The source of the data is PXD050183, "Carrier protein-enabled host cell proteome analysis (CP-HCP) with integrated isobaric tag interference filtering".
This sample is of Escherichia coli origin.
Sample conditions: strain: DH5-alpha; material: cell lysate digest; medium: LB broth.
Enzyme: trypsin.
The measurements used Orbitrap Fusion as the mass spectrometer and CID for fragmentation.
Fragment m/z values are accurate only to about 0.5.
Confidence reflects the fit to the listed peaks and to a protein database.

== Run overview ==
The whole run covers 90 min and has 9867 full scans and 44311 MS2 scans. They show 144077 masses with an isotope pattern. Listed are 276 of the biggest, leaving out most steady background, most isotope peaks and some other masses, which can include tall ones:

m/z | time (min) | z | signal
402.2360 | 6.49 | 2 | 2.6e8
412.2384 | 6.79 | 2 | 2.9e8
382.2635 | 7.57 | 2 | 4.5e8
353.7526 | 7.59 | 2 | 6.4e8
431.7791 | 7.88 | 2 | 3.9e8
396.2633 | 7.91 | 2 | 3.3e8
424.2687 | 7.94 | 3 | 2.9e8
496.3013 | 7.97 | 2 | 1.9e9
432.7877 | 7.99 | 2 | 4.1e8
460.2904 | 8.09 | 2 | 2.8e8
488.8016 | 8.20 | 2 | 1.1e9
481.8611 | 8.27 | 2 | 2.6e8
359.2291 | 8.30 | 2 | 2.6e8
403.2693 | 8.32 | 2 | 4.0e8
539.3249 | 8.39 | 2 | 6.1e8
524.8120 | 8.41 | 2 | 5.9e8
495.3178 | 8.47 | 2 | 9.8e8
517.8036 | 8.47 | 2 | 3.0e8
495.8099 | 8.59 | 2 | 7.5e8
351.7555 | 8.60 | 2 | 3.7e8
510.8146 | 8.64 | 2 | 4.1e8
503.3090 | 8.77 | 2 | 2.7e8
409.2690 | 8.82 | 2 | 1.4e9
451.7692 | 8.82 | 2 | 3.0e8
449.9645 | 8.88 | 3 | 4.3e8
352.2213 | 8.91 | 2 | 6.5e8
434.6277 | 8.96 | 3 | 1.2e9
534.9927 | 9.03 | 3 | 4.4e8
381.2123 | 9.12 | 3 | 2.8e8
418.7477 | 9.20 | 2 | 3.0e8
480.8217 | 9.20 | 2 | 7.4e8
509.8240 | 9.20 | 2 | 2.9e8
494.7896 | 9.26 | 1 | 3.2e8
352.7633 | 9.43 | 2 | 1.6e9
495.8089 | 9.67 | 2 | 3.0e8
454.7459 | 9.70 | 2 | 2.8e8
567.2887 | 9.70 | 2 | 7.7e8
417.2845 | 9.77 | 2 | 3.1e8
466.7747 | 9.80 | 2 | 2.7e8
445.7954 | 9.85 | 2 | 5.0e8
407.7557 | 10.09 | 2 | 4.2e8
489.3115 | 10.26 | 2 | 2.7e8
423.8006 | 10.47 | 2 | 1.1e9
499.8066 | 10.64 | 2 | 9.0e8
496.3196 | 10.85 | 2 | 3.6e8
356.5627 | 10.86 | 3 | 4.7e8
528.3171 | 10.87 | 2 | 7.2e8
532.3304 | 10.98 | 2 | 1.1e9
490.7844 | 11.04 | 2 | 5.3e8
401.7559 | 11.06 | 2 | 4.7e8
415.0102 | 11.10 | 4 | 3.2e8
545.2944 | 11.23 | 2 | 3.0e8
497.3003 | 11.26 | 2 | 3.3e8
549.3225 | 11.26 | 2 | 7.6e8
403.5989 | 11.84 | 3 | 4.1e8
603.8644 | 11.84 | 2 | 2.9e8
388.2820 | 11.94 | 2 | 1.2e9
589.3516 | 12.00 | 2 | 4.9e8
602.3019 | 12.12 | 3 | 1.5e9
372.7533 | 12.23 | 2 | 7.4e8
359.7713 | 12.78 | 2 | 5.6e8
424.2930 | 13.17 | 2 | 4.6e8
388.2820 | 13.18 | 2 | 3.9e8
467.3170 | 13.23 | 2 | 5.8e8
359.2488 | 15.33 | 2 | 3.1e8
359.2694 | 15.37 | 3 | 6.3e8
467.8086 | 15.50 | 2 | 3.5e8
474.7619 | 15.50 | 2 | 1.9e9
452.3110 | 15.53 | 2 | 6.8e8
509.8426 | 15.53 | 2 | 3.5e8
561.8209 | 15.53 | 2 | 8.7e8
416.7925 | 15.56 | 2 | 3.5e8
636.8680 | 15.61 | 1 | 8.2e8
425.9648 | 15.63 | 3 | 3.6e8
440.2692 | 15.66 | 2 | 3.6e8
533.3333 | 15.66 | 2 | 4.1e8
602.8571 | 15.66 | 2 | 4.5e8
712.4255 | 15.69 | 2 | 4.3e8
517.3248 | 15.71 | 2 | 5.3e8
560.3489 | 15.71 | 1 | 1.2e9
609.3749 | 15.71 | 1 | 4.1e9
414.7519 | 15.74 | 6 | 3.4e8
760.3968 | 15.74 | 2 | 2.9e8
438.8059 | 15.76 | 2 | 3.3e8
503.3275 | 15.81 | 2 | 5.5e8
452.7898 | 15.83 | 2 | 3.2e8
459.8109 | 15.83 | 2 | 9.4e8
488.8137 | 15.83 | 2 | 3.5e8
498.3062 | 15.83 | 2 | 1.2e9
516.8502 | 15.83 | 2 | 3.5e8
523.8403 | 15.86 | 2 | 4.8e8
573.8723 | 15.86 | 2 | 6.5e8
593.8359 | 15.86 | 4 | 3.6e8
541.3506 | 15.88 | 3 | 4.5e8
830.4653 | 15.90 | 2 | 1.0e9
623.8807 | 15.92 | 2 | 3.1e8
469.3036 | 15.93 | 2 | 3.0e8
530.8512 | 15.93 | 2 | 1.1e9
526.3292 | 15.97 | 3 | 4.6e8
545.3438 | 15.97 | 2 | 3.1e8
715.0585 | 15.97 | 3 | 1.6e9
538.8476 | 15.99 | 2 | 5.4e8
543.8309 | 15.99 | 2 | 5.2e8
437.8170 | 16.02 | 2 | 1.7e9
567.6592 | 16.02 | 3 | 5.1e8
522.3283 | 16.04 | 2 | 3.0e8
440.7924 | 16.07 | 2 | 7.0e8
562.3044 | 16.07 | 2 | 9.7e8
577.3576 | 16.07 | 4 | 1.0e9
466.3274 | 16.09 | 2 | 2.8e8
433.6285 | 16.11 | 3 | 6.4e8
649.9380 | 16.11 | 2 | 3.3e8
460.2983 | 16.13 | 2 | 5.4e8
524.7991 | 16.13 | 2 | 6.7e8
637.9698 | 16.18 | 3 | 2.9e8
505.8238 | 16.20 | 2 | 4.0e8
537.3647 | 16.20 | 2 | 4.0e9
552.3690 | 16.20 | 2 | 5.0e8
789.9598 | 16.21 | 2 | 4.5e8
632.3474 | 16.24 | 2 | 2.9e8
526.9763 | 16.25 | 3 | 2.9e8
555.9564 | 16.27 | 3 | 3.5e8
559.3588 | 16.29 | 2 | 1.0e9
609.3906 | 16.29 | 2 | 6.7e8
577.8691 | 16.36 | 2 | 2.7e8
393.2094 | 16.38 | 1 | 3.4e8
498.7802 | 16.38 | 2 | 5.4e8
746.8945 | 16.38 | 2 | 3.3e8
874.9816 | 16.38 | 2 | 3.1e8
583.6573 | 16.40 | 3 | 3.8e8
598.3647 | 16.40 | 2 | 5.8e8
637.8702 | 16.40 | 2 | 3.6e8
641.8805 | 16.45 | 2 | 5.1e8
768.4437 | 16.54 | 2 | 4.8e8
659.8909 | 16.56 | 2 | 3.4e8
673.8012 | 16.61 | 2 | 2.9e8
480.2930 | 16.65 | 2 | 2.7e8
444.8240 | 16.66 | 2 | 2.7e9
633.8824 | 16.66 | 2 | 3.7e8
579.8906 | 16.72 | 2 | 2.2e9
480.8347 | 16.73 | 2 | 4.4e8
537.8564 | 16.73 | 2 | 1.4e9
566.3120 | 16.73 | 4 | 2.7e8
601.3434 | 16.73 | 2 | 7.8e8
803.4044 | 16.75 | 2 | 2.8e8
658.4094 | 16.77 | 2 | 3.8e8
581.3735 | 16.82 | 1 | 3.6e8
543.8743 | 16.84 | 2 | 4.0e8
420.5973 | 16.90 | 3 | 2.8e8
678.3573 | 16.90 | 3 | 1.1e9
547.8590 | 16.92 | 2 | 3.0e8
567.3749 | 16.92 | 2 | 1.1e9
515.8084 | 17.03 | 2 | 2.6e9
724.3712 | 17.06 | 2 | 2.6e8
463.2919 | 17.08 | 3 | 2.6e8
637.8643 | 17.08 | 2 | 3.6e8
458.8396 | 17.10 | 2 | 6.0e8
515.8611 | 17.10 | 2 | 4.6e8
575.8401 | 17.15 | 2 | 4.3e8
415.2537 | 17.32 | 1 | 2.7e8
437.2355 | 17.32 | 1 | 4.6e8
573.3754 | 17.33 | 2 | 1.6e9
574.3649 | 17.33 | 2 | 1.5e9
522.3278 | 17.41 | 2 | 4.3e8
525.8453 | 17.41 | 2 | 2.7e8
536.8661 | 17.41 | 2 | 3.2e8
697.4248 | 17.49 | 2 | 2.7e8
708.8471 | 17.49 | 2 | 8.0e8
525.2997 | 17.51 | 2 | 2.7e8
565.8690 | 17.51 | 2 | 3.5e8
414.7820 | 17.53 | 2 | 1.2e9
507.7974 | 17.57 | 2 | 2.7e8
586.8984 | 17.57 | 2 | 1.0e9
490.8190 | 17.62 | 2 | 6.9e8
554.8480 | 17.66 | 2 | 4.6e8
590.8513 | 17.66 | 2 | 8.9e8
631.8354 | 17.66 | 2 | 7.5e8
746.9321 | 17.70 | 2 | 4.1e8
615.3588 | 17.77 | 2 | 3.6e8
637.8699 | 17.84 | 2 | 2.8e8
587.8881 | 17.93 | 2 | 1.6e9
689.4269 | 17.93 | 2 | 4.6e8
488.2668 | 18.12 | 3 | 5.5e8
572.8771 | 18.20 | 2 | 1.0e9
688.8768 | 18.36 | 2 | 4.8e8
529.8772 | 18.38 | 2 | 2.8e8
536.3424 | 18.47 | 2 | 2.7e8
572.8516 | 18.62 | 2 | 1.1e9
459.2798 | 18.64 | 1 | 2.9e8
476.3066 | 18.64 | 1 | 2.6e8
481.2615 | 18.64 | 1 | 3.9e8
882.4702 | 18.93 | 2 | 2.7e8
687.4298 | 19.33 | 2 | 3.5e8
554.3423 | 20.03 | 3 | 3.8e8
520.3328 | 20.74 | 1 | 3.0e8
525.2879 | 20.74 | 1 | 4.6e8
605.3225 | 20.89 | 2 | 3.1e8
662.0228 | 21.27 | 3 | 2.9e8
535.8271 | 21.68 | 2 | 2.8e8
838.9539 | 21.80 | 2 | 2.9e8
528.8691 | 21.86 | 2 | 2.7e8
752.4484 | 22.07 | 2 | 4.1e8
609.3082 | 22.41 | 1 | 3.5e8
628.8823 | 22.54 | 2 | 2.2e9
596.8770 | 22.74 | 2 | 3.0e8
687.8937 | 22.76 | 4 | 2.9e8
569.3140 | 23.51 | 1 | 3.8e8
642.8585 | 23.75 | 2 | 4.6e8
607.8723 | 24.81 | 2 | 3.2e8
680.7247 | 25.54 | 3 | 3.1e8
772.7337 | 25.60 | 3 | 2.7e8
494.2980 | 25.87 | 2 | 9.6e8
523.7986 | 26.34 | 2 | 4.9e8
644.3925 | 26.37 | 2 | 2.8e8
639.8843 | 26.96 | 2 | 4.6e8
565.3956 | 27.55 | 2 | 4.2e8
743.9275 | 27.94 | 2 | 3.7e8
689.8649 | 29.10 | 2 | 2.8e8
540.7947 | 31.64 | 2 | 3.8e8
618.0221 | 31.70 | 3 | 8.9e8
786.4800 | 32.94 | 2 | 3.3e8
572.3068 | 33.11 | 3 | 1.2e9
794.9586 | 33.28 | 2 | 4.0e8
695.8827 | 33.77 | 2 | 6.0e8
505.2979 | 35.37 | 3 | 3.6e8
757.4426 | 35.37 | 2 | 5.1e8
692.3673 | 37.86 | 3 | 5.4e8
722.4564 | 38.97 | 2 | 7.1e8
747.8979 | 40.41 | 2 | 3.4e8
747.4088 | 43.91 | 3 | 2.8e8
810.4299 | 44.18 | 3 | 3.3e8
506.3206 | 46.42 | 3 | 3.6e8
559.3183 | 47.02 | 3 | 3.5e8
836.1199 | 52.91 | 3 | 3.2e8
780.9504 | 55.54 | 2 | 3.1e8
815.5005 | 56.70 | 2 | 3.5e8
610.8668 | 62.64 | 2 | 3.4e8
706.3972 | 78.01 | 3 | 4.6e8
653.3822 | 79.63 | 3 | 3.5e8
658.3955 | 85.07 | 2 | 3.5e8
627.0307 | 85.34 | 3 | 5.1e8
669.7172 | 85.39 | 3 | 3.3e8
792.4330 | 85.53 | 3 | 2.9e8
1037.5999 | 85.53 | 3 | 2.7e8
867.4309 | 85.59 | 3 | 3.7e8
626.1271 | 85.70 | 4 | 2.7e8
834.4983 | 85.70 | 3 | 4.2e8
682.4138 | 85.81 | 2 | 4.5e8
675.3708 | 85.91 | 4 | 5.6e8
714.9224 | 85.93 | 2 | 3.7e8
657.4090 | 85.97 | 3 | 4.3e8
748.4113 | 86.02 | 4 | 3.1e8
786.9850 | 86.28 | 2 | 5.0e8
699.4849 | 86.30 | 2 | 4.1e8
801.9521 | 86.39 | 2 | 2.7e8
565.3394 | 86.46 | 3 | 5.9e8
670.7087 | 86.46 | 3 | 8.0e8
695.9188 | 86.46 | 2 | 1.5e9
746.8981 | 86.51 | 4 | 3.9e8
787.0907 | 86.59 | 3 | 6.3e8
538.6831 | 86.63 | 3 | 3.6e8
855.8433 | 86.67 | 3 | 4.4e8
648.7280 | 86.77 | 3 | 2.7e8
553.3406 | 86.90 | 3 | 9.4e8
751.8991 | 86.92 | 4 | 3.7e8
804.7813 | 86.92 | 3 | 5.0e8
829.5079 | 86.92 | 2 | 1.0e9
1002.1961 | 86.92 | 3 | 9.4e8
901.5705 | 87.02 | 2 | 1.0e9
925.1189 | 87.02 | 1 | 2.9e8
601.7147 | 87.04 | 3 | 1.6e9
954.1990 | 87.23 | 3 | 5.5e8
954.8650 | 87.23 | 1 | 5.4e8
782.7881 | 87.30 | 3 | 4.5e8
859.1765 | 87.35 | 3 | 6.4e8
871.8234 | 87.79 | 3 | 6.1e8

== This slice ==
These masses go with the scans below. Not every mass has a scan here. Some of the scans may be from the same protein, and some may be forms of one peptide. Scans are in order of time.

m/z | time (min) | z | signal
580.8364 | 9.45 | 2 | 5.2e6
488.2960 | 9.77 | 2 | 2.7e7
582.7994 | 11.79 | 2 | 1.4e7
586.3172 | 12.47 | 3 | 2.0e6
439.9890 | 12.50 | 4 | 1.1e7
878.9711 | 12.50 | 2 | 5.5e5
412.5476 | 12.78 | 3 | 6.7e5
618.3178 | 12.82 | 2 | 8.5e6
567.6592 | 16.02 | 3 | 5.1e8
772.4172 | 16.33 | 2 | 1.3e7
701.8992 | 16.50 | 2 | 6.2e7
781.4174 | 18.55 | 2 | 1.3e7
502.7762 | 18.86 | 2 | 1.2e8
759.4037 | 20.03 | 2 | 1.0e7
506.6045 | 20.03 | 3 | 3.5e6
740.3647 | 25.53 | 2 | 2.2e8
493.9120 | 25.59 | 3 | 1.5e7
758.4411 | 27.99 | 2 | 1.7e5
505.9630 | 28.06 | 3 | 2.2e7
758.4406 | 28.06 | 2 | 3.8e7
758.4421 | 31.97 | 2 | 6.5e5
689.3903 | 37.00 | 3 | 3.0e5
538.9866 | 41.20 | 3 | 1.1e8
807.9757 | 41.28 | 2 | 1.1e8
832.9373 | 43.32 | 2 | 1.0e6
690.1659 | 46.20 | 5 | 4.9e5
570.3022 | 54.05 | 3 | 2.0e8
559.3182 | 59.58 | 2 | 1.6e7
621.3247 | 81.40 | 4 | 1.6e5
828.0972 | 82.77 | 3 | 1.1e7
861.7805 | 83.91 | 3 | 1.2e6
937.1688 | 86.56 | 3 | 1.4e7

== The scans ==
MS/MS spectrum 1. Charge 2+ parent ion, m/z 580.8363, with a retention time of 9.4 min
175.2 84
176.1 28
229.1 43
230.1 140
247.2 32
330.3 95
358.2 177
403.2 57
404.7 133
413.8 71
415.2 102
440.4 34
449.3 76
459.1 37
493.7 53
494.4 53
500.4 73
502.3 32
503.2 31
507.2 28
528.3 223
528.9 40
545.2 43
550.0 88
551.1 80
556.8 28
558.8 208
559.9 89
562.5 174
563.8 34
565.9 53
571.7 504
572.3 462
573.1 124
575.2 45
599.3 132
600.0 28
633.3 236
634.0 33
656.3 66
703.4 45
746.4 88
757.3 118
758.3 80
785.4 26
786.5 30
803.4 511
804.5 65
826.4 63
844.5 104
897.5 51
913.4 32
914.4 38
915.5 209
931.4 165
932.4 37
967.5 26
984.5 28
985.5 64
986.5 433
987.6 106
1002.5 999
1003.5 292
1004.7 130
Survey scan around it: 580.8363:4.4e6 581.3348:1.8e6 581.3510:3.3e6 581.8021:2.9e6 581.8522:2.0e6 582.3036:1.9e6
Annotated peaks:
  175.2 y1
  562.5 y6
  633.3 y7
  746.4 y8
  803.4 y9
  358.2 b1
  415.2 b2
  528.3 b3
  599.3 b4
  656.3 b5
  757.3 b6
  844.5 b7
  915.5 b8
  986.5 b9
  229.1 y2-NH3
  545.2 y6-NH3
  785.4 y9-H2O
  826.4 b7-H2O
  897.5 b8-H2O
  330.3 a1
  500.4 a3
  571.7 parent-H2O++
  804.5 y9 13C
  987.6 b9 13C
Peptide call: [TMT6plex]-QGIAGTSAAR
Certainty: 0.99
Also possible: none
From: Ribose import binding protein RbsB (rbsB, P02925)

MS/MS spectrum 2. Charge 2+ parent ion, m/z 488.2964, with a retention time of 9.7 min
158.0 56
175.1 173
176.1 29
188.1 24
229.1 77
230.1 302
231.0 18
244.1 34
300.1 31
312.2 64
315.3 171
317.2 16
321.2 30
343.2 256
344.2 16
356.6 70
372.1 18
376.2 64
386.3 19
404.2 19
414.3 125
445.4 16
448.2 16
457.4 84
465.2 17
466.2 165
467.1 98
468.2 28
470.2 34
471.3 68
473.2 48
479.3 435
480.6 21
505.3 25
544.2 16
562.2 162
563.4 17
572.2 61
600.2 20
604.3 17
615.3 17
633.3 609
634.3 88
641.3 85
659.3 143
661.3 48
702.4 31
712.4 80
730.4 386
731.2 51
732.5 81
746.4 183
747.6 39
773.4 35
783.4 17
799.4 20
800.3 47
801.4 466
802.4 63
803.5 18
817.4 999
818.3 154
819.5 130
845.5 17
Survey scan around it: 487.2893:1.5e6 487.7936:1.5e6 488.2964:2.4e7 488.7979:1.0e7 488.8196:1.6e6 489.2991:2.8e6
Compared with scan 1, this peptide measures about 185.08 Da lighter. Recurring here: that scan's y1, y6 and y7. Moved by the same mass: scan 1's b3 to 343.2 (b1 here), b4 to 414.3 (b2 here), b5 to 471.3 (b3 here), b6 to 572.2 (b4 here), b7 to 659.3 (b5 here).
Annotated peaks:
  175.1 y1
  505.3 y5
  562.2 y6
  633.3 y7
  343.2 b1
  414.3 b2
  471.3 b3
  572.2 b4
  659.3 b5
  730.4 b6
  801.4 b7
  158.0 y1-NH3
  229.1 y2-NH3
  300.1 y3-NH3
  641.3 b5-H2O
  712.4 b6-H2O
  315.3 a1
  702.4 a6
  773.4 a7
  479.3 parent-H2O++
  634.3 y7 13C
  731.2 b6 13C
  802.4 b7 13C
Peptide call: [TMT6plex]-IAGTSAAR
Certainty: 0.99
Also possible: none
From: Ribose import binding protein RbsB (rbsB, P02925)

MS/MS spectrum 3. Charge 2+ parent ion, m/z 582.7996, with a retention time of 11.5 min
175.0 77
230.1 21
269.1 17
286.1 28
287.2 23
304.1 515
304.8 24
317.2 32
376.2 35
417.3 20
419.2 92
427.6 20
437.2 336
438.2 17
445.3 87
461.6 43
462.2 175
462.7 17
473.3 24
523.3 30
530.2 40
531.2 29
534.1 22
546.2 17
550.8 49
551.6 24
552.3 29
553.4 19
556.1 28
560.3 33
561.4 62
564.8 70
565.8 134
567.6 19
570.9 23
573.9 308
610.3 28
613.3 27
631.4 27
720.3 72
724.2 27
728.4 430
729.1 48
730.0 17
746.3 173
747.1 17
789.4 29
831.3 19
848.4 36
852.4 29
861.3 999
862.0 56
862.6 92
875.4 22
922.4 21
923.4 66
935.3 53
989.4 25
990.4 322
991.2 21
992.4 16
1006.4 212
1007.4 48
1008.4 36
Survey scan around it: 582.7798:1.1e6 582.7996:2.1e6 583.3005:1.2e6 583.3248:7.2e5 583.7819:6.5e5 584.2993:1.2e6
Annotated peaks:
  175.0 y1
  437.2 y3
  552.3 y4
  720.3 y6
  848.4 y7
  317.2 b1
  445.3 b2
  613.3 b4
  728.4 b5
  875.4 b6
  990.4 b7
  419.2 y3-H2O
  573.9 parent-H2O++
  438.2 y3 13C
  991.2 b7 13C
Peptide call: [TMT6plex]-SQPADFDR
Certainty: 0.99
Also possible: none
From: Ribose import binding protein RbsB (rbsB, P02925)

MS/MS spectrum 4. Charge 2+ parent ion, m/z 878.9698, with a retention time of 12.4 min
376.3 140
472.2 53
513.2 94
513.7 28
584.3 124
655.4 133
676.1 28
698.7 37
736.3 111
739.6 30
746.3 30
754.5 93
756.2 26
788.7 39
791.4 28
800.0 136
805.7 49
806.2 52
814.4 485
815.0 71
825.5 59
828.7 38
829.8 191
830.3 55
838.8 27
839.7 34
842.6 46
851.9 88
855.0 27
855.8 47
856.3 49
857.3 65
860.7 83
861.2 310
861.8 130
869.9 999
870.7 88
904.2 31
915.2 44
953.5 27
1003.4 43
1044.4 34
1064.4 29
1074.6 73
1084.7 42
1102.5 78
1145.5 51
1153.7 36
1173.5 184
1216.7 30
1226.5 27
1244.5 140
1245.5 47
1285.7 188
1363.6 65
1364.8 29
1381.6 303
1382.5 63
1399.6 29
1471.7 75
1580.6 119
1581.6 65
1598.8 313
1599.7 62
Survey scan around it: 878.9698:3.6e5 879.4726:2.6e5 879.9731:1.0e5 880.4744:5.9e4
Annotated peaks:
  376.3 y1
  513.2 y2
  584.3 y3
  655.4 y4
  754.5 y5
  825.5 y6
  953.5 y7
  1285.7 y10
  1471.7 y12
  814.4 y13++
  472.2 b4
  676.1 b6
  1003.4 b9
  1102.5 b10
  1173.5 b11
  1244.5 b12
  1381.6 b13
  915.2 b8-NH3
  1226.5 b12-H2O
  1363.6 b13-H2O
  1145.5 a11
  736.3 y12++ or y5-H2O
  869.9 parent-H2O++
  1245.5 b12 13C
  1364.8 b13-H2O 13C
  1382.5 b13 13C
Peptide call: ERGEGFQQAVAAHK[TMT6plex]
Certainty: 0.99
Also possible: none
From: Ribose import binding protein RbsB (rbsB, P02925)

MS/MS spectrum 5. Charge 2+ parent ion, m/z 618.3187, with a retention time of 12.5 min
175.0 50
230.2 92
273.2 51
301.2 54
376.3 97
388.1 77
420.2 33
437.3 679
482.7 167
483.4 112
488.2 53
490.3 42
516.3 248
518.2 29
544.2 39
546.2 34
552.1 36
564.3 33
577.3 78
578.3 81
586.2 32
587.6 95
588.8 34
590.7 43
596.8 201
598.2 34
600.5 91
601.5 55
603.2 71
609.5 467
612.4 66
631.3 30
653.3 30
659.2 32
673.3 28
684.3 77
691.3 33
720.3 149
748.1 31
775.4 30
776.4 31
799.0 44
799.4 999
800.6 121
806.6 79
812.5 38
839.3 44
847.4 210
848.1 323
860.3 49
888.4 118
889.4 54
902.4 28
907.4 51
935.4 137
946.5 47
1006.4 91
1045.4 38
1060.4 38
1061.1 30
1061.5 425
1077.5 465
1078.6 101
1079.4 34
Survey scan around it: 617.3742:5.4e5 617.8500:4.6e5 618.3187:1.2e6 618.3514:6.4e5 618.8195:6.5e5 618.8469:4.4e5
Compared with scan 3, the neutral mass is about 71.04 Da heavier. The peaks in common include scan 3's y1, y3 and y6. Shifted by that mass: scan 3's b1 to 388.1 (b2 here), b2 to 516.3 (b3 here), b4 to 684.3 (b5 here), b5 to 799.4 (b6 here), b6 to 946.5 (b7 here).
Annotated peaks:
  175.0 y1
  437.3 y3
  720.3 y6
  935.4 y8
  301.2 b1
  388.1 b2
  516.3 b3
  684.3 b5
  799.4 b6
  946.5 b7
  1061.5 b8
  420.2 y3-NH3
  273.2 a1
  488.2 a3
  609.5 parent-H2O++
Peptide call: [TMT6plex]-ASQPADFDR
Certainty: 0.99
Also possible: none
From: Ribose import binding protein RbsB (rbsB, P02925)

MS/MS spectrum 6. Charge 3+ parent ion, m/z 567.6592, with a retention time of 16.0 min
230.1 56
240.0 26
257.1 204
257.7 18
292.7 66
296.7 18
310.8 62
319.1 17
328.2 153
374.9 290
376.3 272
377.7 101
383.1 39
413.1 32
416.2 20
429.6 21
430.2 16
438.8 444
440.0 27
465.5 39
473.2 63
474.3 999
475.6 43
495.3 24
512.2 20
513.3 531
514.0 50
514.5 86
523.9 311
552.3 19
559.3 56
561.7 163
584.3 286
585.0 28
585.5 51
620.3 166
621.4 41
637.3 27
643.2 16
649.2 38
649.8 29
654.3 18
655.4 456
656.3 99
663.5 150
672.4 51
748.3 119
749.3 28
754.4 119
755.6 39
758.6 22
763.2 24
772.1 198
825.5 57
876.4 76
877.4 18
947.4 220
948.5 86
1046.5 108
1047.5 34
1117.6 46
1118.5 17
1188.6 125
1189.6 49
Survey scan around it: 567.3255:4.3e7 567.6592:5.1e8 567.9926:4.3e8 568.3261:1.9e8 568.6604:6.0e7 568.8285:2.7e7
Relative to scan 4, this peptide measures about 55.97 Da lighter. The peaks in common include scan 4's y1, y2, y3, y4, y5 and y6. Shifted by that mass: scan 4's b4 to 416.2 (b2 here), b6 to 620.3 (b4 here), b9 to 947.4 (b7 here), b10 to 1046.5 (b8 here), b11 to 1117.6 (b9 here).
Annotated peaks:
  376.3 y1
  513.3 y2
  257.1 y2++
  584.3 y3
  292.7 y3++
  655.4 y4
  328.2 y4++
  754.4 y5
  377.7 y5++
  825.5 y6
  413.1 y6++
  416.2 b2
  473.2 b3
  620.3 b4
  748.3 b5
  374.9 b5++
  876.4 b6
  438.8 b6++
  947.4 b7
  474.3 b7++
  1046.5 b8
  523.9 b8++
  1117.6 b9
  559.3 b9++
  1188.6 b10
  663.5 b11++
  495.3 y2-H2O
  637.3 y4-H2O
  561.7 parent-H2O+++
  621.4 b4 13C
  656.3 y4 13C
  749.3 b5 13C
  755.6 y5 13C
  877.4 b6 13C
  948.5 b7 13C
  1047.5 b8 13C
  1118.5 b9 13C
  1189.6 b10 13C
Peptide call: [TMT6plex]-GEGFQQAVAAHK[TMT6plex]
Certainty: 0.99
Also possible: none
From: Ribose import binding protein RbsB (rbsB, P02925)

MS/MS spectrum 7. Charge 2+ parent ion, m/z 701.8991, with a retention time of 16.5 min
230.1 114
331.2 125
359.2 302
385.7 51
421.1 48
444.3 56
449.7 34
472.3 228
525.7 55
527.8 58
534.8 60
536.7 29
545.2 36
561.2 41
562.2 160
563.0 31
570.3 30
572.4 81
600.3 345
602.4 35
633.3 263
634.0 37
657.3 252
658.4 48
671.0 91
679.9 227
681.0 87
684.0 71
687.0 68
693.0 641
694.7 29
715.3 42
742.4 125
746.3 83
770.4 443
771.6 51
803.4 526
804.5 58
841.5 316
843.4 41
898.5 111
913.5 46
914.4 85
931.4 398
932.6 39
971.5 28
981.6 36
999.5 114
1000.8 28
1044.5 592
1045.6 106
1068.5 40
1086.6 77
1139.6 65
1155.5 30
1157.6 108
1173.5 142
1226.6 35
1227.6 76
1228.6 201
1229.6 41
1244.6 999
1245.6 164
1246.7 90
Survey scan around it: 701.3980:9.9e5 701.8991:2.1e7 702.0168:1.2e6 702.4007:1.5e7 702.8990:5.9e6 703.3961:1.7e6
Compared with scan 1, this peptide measures about 242.13 Da heavier. The peaks in common include that scan's y6, y7, y8 and y9. Shifted by that mass: scan 1's b1 to 600.3 (b3 here), b2 to 657.3 (b4 here), b3 to 770.4 (b5 here), b4 to 841.5 (b6 here), b5 to 898.5 (b7 here).
Annotated peaks:
  562.2 y6
  633.3 y7
  746.3 y8
  803.4 y9
  931.4 y10
  1044.5 y11
  359.2 b1
  472.3 b2
  600.3 b3
  657.3 b4
  770.4 b5
  841.5 b6
  898.5 b7
  999.5 b8
  1086.6 b9
  1157.6 b10
  1228.6 b11
  545.2 y6-NH3
  913.5 y10-H2O
  914.4 y10-NH3
  981.6 b8-H2O
  1068.5 b9-H2O
  1139.6 b10-H2O
  331.2 a1
  444.3 a2
  572.4 a3
  742.4 a5
  971.5 a8
  693.0 parent-H2O++
  658.4 b4 13C
  771.6 b5 13C
  804.5 y9 13C
  932.6 y10 13C
  1045.6 y11 13C
  1229.6 b11 13C
Peptide call: [TMT6plex]-ELQGIAGTSAAR
Certainty: 0.99
Also possible: none
From: Ribose import binding protein RbsB (rbsB, P02925)

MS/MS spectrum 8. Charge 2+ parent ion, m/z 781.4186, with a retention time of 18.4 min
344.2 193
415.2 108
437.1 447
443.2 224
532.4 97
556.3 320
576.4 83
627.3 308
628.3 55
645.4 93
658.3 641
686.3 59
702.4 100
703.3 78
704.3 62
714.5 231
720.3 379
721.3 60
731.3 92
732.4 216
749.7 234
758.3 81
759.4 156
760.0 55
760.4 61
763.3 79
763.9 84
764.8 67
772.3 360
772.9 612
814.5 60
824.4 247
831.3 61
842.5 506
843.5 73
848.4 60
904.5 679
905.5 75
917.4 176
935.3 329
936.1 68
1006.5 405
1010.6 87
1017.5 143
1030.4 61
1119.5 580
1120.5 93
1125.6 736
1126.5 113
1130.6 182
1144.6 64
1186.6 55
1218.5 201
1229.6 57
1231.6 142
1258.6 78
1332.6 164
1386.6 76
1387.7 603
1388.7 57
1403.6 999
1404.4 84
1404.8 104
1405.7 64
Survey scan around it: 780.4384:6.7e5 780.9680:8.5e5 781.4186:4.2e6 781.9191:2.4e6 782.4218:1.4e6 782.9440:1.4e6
Against scan 5, the neutral mass is about 326.20 Da heavier. Shared peaks include scan 5's y3, y6 and y8. Shifted by that mass: scan 5's b1 to 627.3 (b4 here), b2 to 714.5 (b5 here), b3 to 842.5 (b6 here), b5 to 1010.6 (b8 here), b6 to 1125.6 (b9 here).
Annotated peaks:
  437.1 y3
  720.3 y6
  848.4 y7
  935.3 y8
  1006.5 y9
  1119.5 y10
  1218.5 y11
  344.2 b1
  443.2 b2
  556.3 b3
  627.3 b4
  714.5 b5
  842.5 b6
  1010.6 b8
  1125.6 b9
  1387.7 b11
  831.3 y7-NH3
  917.4 y8-H2O
  824.4 b6-H2O
  415.2 a2
  686.3 a5
  814.5 a6
  772.3 parent-H2O++
  628.3 b4 13C
  721.3 y6 13C
  843.5 b6 13C
  1120.5 y10 13C
  1126.5 b9 13C
  1388.7 b11 13C
Peptide call: [TMT6plex]-NVLASQPADFDR
Certainty: 0.99
Also possible: none
From: Ribose import binding protein RbsB (rbsB, P02925)

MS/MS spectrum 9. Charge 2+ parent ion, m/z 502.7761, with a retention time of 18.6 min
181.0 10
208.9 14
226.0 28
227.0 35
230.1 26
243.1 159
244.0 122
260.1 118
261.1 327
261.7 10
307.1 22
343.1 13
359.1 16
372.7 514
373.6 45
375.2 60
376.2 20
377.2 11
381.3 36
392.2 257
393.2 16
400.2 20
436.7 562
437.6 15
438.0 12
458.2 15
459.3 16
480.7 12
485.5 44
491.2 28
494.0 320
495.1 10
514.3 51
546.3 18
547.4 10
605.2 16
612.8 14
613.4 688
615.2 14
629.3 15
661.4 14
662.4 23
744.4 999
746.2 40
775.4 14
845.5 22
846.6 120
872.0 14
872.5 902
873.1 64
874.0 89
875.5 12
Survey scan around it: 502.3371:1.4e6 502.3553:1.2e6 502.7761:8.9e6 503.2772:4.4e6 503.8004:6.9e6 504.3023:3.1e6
Annotated peaks:
  261.1 y2
  392.2 y3
  491.2 y4
  400.2 b2
  514.3 b3
  613.4 b4
  744.4 b5
  872.5 b6
  243.1 y2-H2O
  375.2 y3-NH3
  494.0 parent-H2O++
  376.2 y3-NH3 13C
  393.2 y3 13C
Peptide call: [TMT6plex]-GLNVMQN
Certainty: 0.99
Also possible: none
From: Ribose import binding protein RbsB (rbsB, P02925)

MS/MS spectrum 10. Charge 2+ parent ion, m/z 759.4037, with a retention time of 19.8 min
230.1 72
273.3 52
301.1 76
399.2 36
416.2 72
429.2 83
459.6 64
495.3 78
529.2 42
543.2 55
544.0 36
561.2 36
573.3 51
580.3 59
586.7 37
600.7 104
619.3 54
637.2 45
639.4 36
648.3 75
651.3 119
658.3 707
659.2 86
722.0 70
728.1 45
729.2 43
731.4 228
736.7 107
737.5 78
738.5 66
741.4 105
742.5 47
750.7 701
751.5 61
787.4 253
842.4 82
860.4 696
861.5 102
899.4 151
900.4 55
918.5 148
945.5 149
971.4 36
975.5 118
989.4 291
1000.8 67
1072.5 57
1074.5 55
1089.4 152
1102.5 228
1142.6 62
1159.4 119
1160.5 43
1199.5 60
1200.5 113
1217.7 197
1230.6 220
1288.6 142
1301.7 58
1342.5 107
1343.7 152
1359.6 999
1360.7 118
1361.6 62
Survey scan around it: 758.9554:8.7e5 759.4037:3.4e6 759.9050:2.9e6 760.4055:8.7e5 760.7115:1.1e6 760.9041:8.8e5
Annotated peaks:
  416.2 y4
  529.2 y5
  731.4 y7
  860.4 y8
  975.5 y9
  1089.4 y10
  1217.7 y11
  301.1 b1
  429.2 b2
  543.2 b3
  658.3 b4
  787.4 b5
  918.5 b6
  989.4 b7
  1102.5 b8
  1159.4 b9
  1230.6 b10
  1343.7 b11
  399.2 y4-NH3
  842.4 y8-H2O
  1072.5 y10-NH3
  1199.5 y11-H2O
  1200.5 y11-NH3
  971.4 b7-H2O
  1142.6 b9-NH3
  273.3 a1
  1074.5 a8
  750.7 parent-H2O++
  659.2 b4 13C
  861.5 y8 13C
  1160.5 b9 13C
Peptide call: [TMT6plex]-AQNDEMALGALR
Certainty: 0.99
Also possible: none
From: Ribose import binding protein RbsB (rbsB, P02925)

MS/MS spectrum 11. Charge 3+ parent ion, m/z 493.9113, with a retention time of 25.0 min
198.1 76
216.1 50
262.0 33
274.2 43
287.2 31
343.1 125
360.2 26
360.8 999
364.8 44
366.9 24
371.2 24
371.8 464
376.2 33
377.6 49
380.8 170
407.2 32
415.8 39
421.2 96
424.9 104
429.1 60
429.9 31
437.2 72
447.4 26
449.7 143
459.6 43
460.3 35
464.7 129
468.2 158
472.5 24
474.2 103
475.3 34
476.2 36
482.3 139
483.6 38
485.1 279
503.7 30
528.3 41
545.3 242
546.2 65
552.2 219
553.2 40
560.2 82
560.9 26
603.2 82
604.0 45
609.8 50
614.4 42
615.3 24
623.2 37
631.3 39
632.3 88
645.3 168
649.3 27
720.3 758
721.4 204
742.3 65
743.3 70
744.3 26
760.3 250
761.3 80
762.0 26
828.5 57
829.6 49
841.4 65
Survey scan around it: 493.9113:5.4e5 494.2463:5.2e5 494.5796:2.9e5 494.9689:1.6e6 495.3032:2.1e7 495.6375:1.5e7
Compared with scan 8, this peptide measures about 82.11 Da lighter. The peaks in common include scan 8's y3 and y6. Shifted by that mass: scan 8's b1 to 262.0 (b2 here), b3 to 474.2 (b4 here), b4 to 545.3 (b5 here), b5 to 632.3 (b6 here), b6 to 760.3 (b7 here).
Annotated peaks:
  437.2 y3
  552.2 y4
  623.2 y5
  720.3 y6
  360.8 y6++
  424.9 y7++
  468.2 y8++
  503.7 y9++
  560.2 y10++
  609.8 y11++
  262.0 b2
  474.2 b4
  545.3 b5
  632.3 b6
  760.3 b7
  380.8 b7++
  464.7 b9++
  343.1 b3-H2O
  528.3 b5-NH3
  742.3 b7-H2O
  371.8 b7-H2O++
  475.3 b4 13C
  546.2 b5 13C
  553.2 y4 13C
  721.4 y6 13C
  761.3 b7 13C
Peptide call: FNVLASQPADFDR
Certainty: 0.99
Also possible: none
From: Ribose import binding protein RbsB (rbsB, P02925)

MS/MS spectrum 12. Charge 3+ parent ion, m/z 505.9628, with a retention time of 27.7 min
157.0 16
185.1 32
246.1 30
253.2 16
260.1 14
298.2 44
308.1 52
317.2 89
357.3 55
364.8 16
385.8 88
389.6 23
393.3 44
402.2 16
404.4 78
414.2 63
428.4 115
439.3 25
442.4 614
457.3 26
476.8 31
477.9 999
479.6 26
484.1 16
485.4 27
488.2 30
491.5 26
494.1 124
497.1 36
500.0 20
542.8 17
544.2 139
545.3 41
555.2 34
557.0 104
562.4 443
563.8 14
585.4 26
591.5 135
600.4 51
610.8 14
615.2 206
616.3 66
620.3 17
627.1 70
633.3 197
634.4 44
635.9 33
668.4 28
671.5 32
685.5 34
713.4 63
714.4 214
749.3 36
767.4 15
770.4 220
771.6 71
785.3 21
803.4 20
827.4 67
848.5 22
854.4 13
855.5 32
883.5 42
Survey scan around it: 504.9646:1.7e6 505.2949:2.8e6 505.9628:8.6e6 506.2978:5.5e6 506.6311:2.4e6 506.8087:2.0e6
Against scan 7, this peptide measures about 113.08 Da heavier. Recurring here: that scan's y6 and y7. Moved by the same mass: scan 7's b2 to 585.4 (b3 here), b3 to 713.4 (b4 here), b4 to 770.4 (b5 here), b5 to 883.5 (b6 here).
Annotated peaks:
  246.1 y2
  317.2 y3
  404.4 y4
  562.4 y6
  633.3 y7
  585.4 b3
  713.4 b4
  770.4 b5
  385.8 b5++
  883.5 b6
  442.4 b6++
  477.9 b7++
  557.0 b9++
  600.4 b10++
  635.9 b11++
  671.5 b12++
  488.2 y5-NH3
  544.2 y6-H2O
  615.2 y7-H2O
  591.5 b10-H2O++
  545.3 y6-H2O 13C
  616.3 y7-H2O 13C
  634.4 y7 13C
  771.6 b5 13C
Peptide call: [TMT6plex]-IELQGIAGTSAAR
Certainty: 0.99
Also possible: none
From: Ribose import binding protein RbsB (rbsB, P02925)

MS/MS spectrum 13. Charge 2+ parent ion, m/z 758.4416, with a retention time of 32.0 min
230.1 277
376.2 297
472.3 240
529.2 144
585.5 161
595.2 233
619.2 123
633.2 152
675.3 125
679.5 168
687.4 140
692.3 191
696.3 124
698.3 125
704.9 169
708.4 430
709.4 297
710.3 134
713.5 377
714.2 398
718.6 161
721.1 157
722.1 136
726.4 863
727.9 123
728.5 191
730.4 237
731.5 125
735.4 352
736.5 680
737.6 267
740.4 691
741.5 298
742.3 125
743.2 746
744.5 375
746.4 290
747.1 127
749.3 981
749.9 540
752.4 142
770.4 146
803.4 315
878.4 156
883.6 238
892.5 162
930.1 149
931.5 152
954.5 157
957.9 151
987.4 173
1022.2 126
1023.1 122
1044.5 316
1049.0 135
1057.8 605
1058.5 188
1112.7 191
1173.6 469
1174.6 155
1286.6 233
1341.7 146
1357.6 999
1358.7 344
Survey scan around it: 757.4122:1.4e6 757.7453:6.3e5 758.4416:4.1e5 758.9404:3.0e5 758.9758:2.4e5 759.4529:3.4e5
The same neutral mass as scan 12, at another charge, but 4 min later. Recurring here: scan 12's b3, b4, b5, b6 and y7.
Annotated peaks:
  633.2 y7
  746.4 y8
  803.4 y9
  931.5 y10
  1044.5 y11
  1173.6 y12
  472.3 b2
  585.5 b3
  713.5 b4
  770.4 b5
  883.6 b6
  954.5 b7
  1112.7 b9
  1341.7 b12
  696.3 b4-NH3
  752.4 b5-H2O
  749.3 parent-H2O++
  1174.6 y12 13C
Peptide call: [TMT6plex]-IELQGIAGTSAAR
Certainty: 0.99
Also possible: none
From: Ribose import binding protein RbsB (rbsB, P02925)

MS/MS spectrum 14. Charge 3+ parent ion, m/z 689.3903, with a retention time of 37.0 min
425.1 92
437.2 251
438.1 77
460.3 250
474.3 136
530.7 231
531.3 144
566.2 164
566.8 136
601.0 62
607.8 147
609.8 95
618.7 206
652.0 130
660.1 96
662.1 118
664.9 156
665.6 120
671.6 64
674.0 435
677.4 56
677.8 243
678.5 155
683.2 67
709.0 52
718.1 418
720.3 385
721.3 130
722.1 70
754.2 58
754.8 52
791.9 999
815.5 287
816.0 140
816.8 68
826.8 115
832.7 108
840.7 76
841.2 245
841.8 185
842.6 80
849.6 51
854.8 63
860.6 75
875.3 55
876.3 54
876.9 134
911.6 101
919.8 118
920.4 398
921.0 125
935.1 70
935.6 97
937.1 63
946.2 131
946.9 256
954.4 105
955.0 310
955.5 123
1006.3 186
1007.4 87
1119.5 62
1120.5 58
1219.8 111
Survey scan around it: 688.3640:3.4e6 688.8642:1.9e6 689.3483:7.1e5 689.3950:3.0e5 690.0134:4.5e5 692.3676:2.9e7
Compared with scan 8, the neutral mass is about 504.33 Da heavier. Shared peaks include that scan's y3, y6, y9 and y10.
Annotated peaks:
  437.2 y3
  720.3 y6
  1006.3 y9
  1119.5 y10
  474.3 b4++
  530.7 b5++
  674.0 b8++
  815.5 b11++
  946.9 b13++
  664.9 b8-H2O++
  425.1 y7++ or b3++
  609.8 y11++ or b7++
  438.1 y3 13C
  721.3 y6 13C
  1007.4 y9 13C
Peptide call: [TMT6plex]-K[TMT6plex]FNVLASQPADFDR
Certainty: 0.99
Also possible: none
From: Ribose import binding protein RbsB (rbsB, P02925)

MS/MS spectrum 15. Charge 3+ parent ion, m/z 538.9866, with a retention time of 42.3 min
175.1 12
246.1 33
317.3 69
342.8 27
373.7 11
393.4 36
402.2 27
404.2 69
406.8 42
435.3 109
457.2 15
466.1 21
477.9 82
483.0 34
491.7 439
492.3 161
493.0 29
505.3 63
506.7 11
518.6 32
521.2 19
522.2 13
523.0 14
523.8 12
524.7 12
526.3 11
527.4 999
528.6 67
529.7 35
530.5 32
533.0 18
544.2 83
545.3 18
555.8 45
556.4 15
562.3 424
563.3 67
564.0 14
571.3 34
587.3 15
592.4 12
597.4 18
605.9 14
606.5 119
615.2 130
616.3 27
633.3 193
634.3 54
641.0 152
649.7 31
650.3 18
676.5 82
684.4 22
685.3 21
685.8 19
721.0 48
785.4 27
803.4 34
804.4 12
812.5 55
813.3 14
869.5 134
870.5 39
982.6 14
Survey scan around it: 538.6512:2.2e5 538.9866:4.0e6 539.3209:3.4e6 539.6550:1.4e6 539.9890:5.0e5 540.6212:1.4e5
Against scan 13, the neutral mass is about 99.07 Da heavier. Shared peaks include scan 13's y7 and y9. Shifted by that mass: scan 13's b2 to 571.3 (b3 here), b3 to 684.4 (b4 here), b4 to 812.5 (b5 here), b5 to 869.5 (b6 here), b6 to 982.6 (b7 here).
Annotated peaks:
  246.1 y2
  404.2 y4
  505.3 y5
  562.3 y6
  633.3 y7
  803.4 y9
  402.2 y9++
  571.3 b3
  684.4 b4
  812.5 b5
  869.5 b6
  435.3 b6++
  982.6 b7
  491.7 b7++
  527.4 b8++
  555.8 b9++
  606.5 b10++
  721.0 b13++
  544.2 y6-H2O
  615.2 y7-H2O
  785.4 y9-H2O
  641.0 b11-H2O++
  676.5 b12-H2O++
  545.3 y6-H2O 13C
  563.3 y6 13C
  634.3 y7 13C
  804.4 y9 13C
  813.3 b5 13C
  870.5 b6 13C
Peptide call: [TMT6plex]-VIELQGIAGTSAAR
Certainty: 0.99
Also possible: none
From: Ribose import binding protein RbsB (rbsB, P02925)

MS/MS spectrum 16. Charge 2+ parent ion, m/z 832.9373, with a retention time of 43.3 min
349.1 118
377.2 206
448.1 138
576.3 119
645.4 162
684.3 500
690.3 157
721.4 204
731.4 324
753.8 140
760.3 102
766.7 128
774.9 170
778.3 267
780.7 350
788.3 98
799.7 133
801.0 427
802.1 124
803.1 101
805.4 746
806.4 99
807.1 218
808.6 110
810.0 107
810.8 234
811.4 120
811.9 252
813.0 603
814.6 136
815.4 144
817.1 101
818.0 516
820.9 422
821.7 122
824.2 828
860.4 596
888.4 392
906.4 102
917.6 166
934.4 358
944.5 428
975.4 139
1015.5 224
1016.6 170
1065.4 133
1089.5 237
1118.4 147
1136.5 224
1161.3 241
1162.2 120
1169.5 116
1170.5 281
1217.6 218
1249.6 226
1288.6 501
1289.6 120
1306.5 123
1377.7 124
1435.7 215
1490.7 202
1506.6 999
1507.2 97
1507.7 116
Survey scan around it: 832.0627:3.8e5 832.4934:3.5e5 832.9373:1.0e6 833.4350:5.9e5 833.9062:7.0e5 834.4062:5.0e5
Compared with scan 10, this peptide measures about 147.07 Da heavier. Recurring here: that scan's y7, y8, y9, y10 and y11. Shifted by that mass: scan 10's b1 to 448.1 (b2 here), b2 to 576.3 (b3 here), b3 to 690.3 (b4 here), b4 to 805.4 (b5 here), b5 to 934.4 (b6 here).
Annotated peaks:
  731.4 y7
  860.4 y8
  975.4 y9
  1089.5 y10
  1217.6 y11
  1288.6 y12
  377.2 b1
  448.1 b2
  576.3 b3
  690.3 b4
  805.4 b5
  934.4 b6
  1065.4 b7
  1136.5 b8
  1249.6 b9
  1306.5 b10
  1377.7 b11
  1490.7 b12
  788.3 b5-NH3
  1118.4 b8-H2O
  349.1 a1
  824.2 parent-H2O++
  806.4 b5 13C
Peptide call: [TMT6plex]-FAQNDEMALGALR
Certainty: 0.99
Also possible: none
From: Ribose import binding protein RbsB (rbsB, P02925)

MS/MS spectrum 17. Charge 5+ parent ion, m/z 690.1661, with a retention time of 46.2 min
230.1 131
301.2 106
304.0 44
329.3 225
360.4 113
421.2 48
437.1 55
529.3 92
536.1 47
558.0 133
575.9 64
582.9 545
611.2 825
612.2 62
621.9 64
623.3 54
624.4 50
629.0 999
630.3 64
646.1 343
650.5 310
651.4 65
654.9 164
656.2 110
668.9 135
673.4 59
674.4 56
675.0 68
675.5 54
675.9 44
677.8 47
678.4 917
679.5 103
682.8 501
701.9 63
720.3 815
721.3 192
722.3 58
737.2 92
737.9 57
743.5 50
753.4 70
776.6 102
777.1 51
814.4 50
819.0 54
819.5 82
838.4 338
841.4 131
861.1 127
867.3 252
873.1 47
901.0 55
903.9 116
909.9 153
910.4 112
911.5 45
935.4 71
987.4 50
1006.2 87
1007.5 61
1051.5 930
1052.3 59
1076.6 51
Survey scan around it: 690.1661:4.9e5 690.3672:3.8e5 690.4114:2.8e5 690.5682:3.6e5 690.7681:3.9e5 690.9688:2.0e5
Compared with scan 14, the neutral mass is about 1380.65 Da heavier. The peaks in common include scan 14's y3, y6 and y9.
Annotated peaks:
  437.1 y3
  623.3 y5
  720.3 y6
  935.4 y8
  1006.2 y9
  682.8 y16+++
  701.9 b11++
  838.4 b19+++
  867.3 b20+++
  909.9 b21+++ or y14-H2O++
  721.3 y6 13C
Peptide call: [TMT6plex]-ERGEGFQQAVAAHK[TMT6plex]FNVLASQPADFDR
Certainty: 0.85
Also possible: anything else 0.15
From: Ribose import binding protein RbsB (rbsB, P02925)

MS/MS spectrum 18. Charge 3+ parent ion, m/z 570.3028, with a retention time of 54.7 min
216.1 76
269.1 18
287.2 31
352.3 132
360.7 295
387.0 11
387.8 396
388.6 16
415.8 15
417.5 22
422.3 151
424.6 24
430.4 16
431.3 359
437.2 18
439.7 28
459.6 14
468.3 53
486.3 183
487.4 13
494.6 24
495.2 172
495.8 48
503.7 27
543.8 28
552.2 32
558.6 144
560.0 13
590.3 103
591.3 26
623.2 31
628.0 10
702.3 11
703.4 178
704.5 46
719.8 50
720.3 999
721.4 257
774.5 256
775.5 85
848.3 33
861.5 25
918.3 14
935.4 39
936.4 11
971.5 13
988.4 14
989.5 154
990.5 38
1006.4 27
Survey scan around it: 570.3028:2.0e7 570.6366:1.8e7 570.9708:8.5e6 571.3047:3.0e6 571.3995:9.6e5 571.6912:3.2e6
Relative to scan 11, the neutral mass is about 229.17 Da heavier. Shared peaks include that scan's y3, y4, y5, y6, y6++, y7++, y8++ and y9++. Moved by the same mass: scan 11's b4 to 703.4, b5 to 774.5, b6 to 861.5, b7 to 989.5.
Annotated peaks:
  437.2 y3
  552.2 y4
  623.2 y5
  720.3 y6
  360.7 y6++
  848.3 y7
  424.6 y7++
  935.4 y8
  468.3 y8++
  1006.4 y9
  503.7 y9++
  590.3 b3
  703.4 b4
  774.5 b5
  387.8 b5++
  861.5 b6
  431.3 b6++
  989.5 b7
  543.8 b8++
  422.3 b6-H2O++
  486.3 b7-H2O++
  352.3 b4++ or y6-NH3++
  591.3 b3 13C
  704.5 b4 13C
  721.4 y6 13C
  775.5 b5 13C
  936.4 y8 13C
  990.5 b7 13C
Peptide call: [TMT6plex]-FNVLASQPADFDR
Certainty: 0.99
Also possible: none
From: Ribose import binding protein RbsB (rbsB, P02925)

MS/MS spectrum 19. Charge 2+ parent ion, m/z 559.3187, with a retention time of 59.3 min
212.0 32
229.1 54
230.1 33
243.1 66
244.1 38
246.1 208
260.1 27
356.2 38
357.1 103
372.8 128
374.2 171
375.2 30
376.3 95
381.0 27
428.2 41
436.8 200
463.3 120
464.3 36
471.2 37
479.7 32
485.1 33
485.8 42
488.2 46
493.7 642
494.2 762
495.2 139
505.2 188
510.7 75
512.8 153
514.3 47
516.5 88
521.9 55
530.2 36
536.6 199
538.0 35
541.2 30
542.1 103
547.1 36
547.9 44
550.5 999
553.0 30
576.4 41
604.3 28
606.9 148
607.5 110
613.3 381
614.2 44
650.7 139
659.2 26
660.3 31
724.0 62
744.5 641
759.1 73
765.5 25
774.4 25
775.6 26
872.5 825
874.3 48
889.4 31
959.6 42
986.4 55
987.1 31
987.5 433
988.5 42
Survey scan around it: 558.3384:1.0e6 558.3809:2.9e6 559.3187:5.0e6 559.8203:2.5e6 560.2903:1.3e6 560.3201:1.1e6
Against scan 9, this peptide measures about 113.09 Da heavier. Shared peaks include that scan's b3, b4, b5 and b6. Moved by the same mass: scan 9's y2 to 374.2 (y3 here), y3 to 505.2 (y4 here), y4 to 604.3 (y5 here).
Annotated peaks:
  246.1 y2
  374.2 y3
  505.2 y4
  604.3 y5
  514.3 b3
  613.3 b4
  744.5 b5
  872.5 b6
  986.4 b7
  229.1 y2-NH3
  356.2 y3-H2O
  357.1 y3-NH3
  488.2 y4-NH3
  550.5 parent-H2O++
  375.2 y3 13C
  614.2 b4 13C
Peptide call: [TMT6plex]-GLNVMQNL
Certainty: 0.99
Also possible: none
From: Ribose import binding protein RbsB (rbsB, P02925)

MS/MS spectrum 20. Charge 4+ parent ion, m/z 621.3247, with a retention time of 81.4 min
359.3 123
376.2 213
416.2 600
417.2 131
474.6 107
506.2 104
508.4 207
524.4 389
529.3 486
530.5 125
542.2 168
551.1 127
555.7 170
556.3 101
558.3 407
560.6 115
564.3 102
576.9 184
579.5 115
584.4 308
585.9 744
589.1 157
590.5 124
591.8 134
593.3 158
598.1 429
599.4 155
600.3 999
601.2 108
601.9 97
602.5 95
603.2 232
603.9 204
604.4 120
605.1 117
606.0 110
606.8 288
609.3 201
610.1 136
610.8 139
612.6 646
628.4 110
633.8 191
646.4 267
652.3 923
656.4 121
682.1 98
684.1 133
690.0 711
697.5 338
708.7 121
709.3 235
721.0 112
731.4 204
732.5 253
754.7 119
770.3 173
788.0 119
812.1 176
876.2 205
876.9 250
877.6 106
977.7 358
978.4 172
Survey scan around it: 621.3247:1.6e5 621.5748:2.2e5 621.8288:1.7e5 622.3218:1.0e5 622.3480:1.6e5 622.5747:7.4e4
Relative to scan 10, this peptide measures about 964.48 Da heavier. Shared peaks include scan 10's y4, y5 and y7.
Annotated peaks:
  359.3 y3
  416.2 y4
  529.3 y5
  600.3 y6
  731.4 y7
  609.3 y11++
  524.4 b8++
  598.1 b9++
  697.5 b11++
  754.7 b12++
  812.1 b13++
  977.7 b16++
  417.2 y4 13C
  530.5 y5 13C
  601.2 y6 13C
Peptide call: [TMT6plex]-AHPDVQAVFAQNDEMALGALR
Certainty: 0.99
Also possible: none
From: Ribose import binding protein RbsB (rbsB, P02925)

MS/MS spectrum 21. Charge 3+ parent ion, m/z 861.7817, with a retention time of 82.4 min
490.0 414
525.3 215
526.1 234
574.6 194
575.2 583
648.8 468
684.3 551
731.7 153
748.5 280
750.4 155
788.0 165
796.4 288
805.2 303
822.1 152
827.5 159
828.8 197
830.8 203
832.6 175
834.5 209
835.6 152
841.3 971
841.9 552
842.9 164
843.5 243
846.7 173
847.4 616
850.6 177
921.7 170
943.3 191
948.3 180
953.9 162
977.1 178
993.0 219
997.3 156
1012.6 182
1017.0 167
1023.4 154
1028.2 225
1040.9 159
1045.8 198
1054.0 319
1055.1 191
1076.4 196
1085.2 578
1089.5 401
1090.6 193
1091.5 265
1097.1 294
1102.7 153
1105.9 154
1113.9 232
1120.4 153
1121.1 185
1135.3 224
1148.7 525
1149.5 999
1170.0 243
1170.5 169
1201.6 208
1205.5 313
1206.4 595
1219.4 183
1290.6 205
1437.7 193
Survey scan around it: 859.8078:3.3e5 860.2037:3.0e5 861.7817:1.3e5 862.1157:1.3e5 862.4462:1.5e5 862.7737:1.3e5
Against scan 20, the neutral mass is about 101.05 Da heavier. Shifted by that mass, divided by the ion's charge: that scan's b8++ to 575.2 (b9++ here), b9++ to 648.8 (b10++ here), b12++ to 805.2 (b13++ here), b16++ to 1028.2 (b17++ here).
Annotated peaks:
  1089.5 y10
  1023.4 y19++
  1091.5 y20++
  850.6 b6
  490.0 b7++
  525.3 b8++
  575.2 b9++
  648.8 b10++
  684.3 b11++
  805.2 b13++
  993.0 b16++
  1028.2 b17++
  1205.5 b21++
  843.5 y8-NH3
  1148.7 b9 or b20++
  1090.6 y10 13C
Peptide call: [TMT6plex]-TAHPDVQAVFAQNDEMALGALR
Certainty: 0.99
Also possible: none
From: Ribose import binding protein RbsB (rbsB, P02925)

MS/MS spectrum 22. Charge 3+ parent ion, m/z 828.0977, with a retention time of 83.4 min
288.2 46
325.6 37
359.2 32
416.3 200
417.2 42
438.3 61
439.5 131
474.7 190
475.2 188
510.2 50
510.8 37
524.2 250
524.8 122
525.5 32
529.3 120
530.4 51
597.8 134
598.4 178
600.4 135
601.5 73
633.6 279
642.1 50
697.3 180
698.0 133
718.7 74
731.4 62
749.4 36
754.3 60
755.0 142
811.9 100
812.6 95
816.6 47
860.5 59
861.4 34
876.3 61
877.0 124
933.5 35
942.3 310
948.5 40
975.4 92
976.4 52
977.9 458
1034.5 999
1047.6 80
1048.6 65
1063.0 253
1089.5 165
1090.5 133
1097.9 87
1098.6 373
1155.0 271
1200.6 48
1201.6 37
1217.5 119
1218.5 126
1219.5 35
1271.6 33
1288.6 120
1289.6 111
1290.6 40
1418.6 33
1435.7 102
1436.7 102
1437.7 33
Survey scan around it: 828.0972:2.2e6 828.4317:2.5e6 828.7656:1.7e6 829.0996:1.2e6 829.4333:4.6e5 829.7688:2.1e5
Same neutral mass as scan 20, in a different charge state, but 2 min later. Recurring here: that scan's b11++, b12++, b13++, b16++, y3, y4, y5 and y6.
Annotated peaks:
  288.2 y2
  359.2 y3
  416.3 y4
  529.3 y5
  600.4 y6
  975.4 y9
  1089.5 y10
  1217.5 y11
  1288.6 y12
  1435.7 y13
  438.3 b2
  325.6 b4++
  749.4 b5
  439.5 b6++
  948.5 b7
  474.7 b7++
  1047.6 b8
  524.2 b8++
  597.8 b9++
  633.6 b10++
  697.3 b11++
  754.3 b12++
  811.9 b13++
  876.3 b14++
  942.3 b15++
  977.9 b16++
  1034.5 b17++
  1063.0 b18++
  1097.9 b19++
  1155.0 b20++
  1200.6 y11-NH3
  1271.6 y12-NH3
  1418.6 y13-NH3
  417.2 y4 13C
  530.4 y5 13C
  976.4 y9 13C
  1048.6 b8 13C
  1090.5 y10 13C
  1201.6 y11-NH3 13C
  1289.6 y12 13C
  1436.7 y13 13C
Peptide call: [TMT6plex]-AHPDVQAVFAQNDEMALGALR
Certainty: 0.99
Also possible: none
From: Ribose import binding protein RbsB (rbsB, P02925)

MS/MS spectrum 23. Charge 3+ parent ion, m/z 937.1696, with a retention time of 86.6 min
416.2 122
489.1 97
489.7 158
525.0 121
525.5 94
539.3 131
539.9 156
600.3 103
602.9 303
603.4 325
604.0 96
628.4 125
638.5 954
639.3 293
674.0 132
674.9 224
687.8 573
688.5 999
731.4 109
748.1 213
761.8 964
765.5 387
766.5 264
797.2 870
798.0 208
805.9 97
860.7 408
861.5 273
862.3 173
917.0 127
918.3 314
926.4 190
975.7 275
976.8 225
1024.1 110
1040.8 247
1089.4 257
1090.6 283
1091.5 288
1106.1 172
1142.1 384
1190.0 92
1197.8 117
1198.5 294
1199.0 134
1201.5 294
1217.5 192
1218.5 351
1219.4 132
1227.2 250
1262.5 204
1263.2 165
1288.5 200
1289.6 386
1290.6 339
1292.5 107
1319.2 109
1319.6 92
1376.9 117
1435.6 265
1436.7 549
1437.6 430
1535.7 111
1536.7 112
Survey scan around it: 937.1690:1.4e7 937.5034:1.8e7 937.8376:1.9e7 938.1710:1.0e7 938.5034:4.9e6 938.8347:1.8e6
Against scan 21, the neutral mass is about 226.16 Da heavier. The peaks in common include scan 21's y10 and y20++. Moved by the same mass, divided by the ion's charge: scan 21's b7++ to 602.9 (b9++ here), b8++ to 638.5 (b10++ here), b10++ to 761.8 (b12++ here), b11++ to 797.2 (b13++ here), b13++ to 918.3 (b15++ here).
Annotated peaks:
  416.2 y4
  600.3 y6
  731.4 y7
  860.7 y8
  1089.4 y10
  1217.5 y11
  1288.5 y12
  1435.6 y13
  917.0 y17++
  1091.5 y20++
  628.4 b4
  765.5 b5
  489.7 b7++
  602.9 b9++
  638.5 b10++
  761.8 b12++
  797.2 b13++
  918.3 b15++
  1197.8 b20++
  975.7 y9 or b16++
Peptide call: [TMT6plex]-LLTAHPDVQAVFAQNDEMALGALR
Certainty: 0.99
Also possible: none
From: Ribose import binding protein RbsB (rbsB, P02925)

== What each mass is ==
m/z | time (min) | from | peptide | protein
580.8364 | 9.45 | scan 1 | [TMT6plex]-QGIAGTSAAR | rbsB
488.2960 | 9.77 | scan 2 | [TMT6plex]-IAGTSAAR | rbsB
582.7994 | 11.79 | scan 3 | [TMT6plex]-SQPADFDR | rbsB
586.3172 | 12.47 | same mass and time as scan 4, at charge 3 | ERGEGFQQAVAAHK[TMT6plex] | rbsB
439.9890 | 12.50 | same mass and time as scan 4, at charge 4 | ERGEGFQQAVAAHK[TMT6plex] | rbsB
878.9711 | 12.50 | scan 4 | ERGEGFQQAVAAHK[TMT6plex] | rbsB
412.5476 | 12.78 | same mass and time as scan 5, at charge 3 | [TMT6plex]-ASQPADFDR | rbsB
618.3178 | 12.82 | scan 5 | [TMT6plex]-ASQPADFDR | rbsB
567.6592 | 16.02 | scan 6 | [TMT6plex]-GEGFQQAVAAHK[TMT6plex] | rbsB
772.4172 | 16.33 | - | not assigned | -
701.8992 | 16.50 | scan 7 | [TMT6plex]-ELQGIAGTSAAR | rbsB
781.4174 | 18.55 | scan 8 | [TMT6plex]-NVLASQPADFDR | rbsB
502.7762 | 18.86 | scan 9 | [TMT6plex]-GLNVMQN | rbsB
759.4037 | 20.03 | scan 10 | [TMT6plex]-AQNDEMALGALR | rbsB
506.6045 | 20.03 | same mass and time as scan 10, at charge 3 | [TMT6plex]-AQNDEMALGALR | rbsB
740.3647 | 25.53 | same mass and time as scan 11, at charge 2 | FNVLASQPADFDR | rbsB
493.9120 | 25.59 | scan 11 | FNVLASQPADFDR | rbsB
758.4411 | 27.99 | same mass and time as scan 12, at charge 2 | [TMT6plex]-IELQGIAGTSAAR | rbsB
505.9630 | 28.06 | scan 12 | [TMT6plex]-IELQGIAGTSAAR | rbsB
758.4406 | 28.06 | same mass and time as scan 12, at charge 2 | [TMT6plex]-IELQGIAGTSAAR | rbsB
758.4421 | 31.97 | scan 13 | [TMT6plex]-IELQGIAGTSAAR | rbsB
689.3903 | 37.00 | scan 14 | [TMT6plex]-K[TMT6plex]FNVLASQPADFDR | rbsB
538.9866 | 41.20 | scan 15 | [TMT6plex]-VIELQGIAGTSAAR | rbsB
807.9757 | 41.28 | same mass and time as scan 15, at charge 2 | [TMT6plex]-VIELQGIAGTSAAR | rbsB
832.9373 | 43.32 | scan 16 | [TMT6plex]-FAQNDEMALGALR | rbsB
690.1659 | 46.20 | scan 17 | [TMT6plex]-ERGEGFQQAVAAHK[TMT6plex]FNVLASQPADFDR | rbsB
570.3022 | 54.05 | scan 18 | [TMT6plex]-FNVLASQPADFDR | rbsB
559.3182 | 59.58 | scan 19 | [TMT6plex]-GLNVMQNL | rbsB
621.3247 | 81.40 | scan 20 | [TMT6plex]-AHPDVQAVFAQNDEMALGALR | rbsB
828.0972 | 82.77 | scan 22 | [TMT6plex]-AHPDVQAVFAQNDEMALGALR | rbsB
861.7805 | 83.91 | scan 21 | [TMT6plex]-TAHPDVQAVFAQNDEMALGALR | rbsB
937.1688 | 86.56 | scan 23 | [TMT6plex]-LLTAHPDVQAVFAQNDEMALGALR | rbsB

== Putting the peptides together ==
- Scans 1, 2, 3, 4, 5, 6, 7, 8, 9, 10, 11, 12, 13, 14, 15, 16, 17, 18, 19, 20, 21, 22 and 23: 20 peptides of Ribose import binding protein RbsB (rbsB, P02925). These scans cover residues 151-191 and 194-224 of its 296 residues.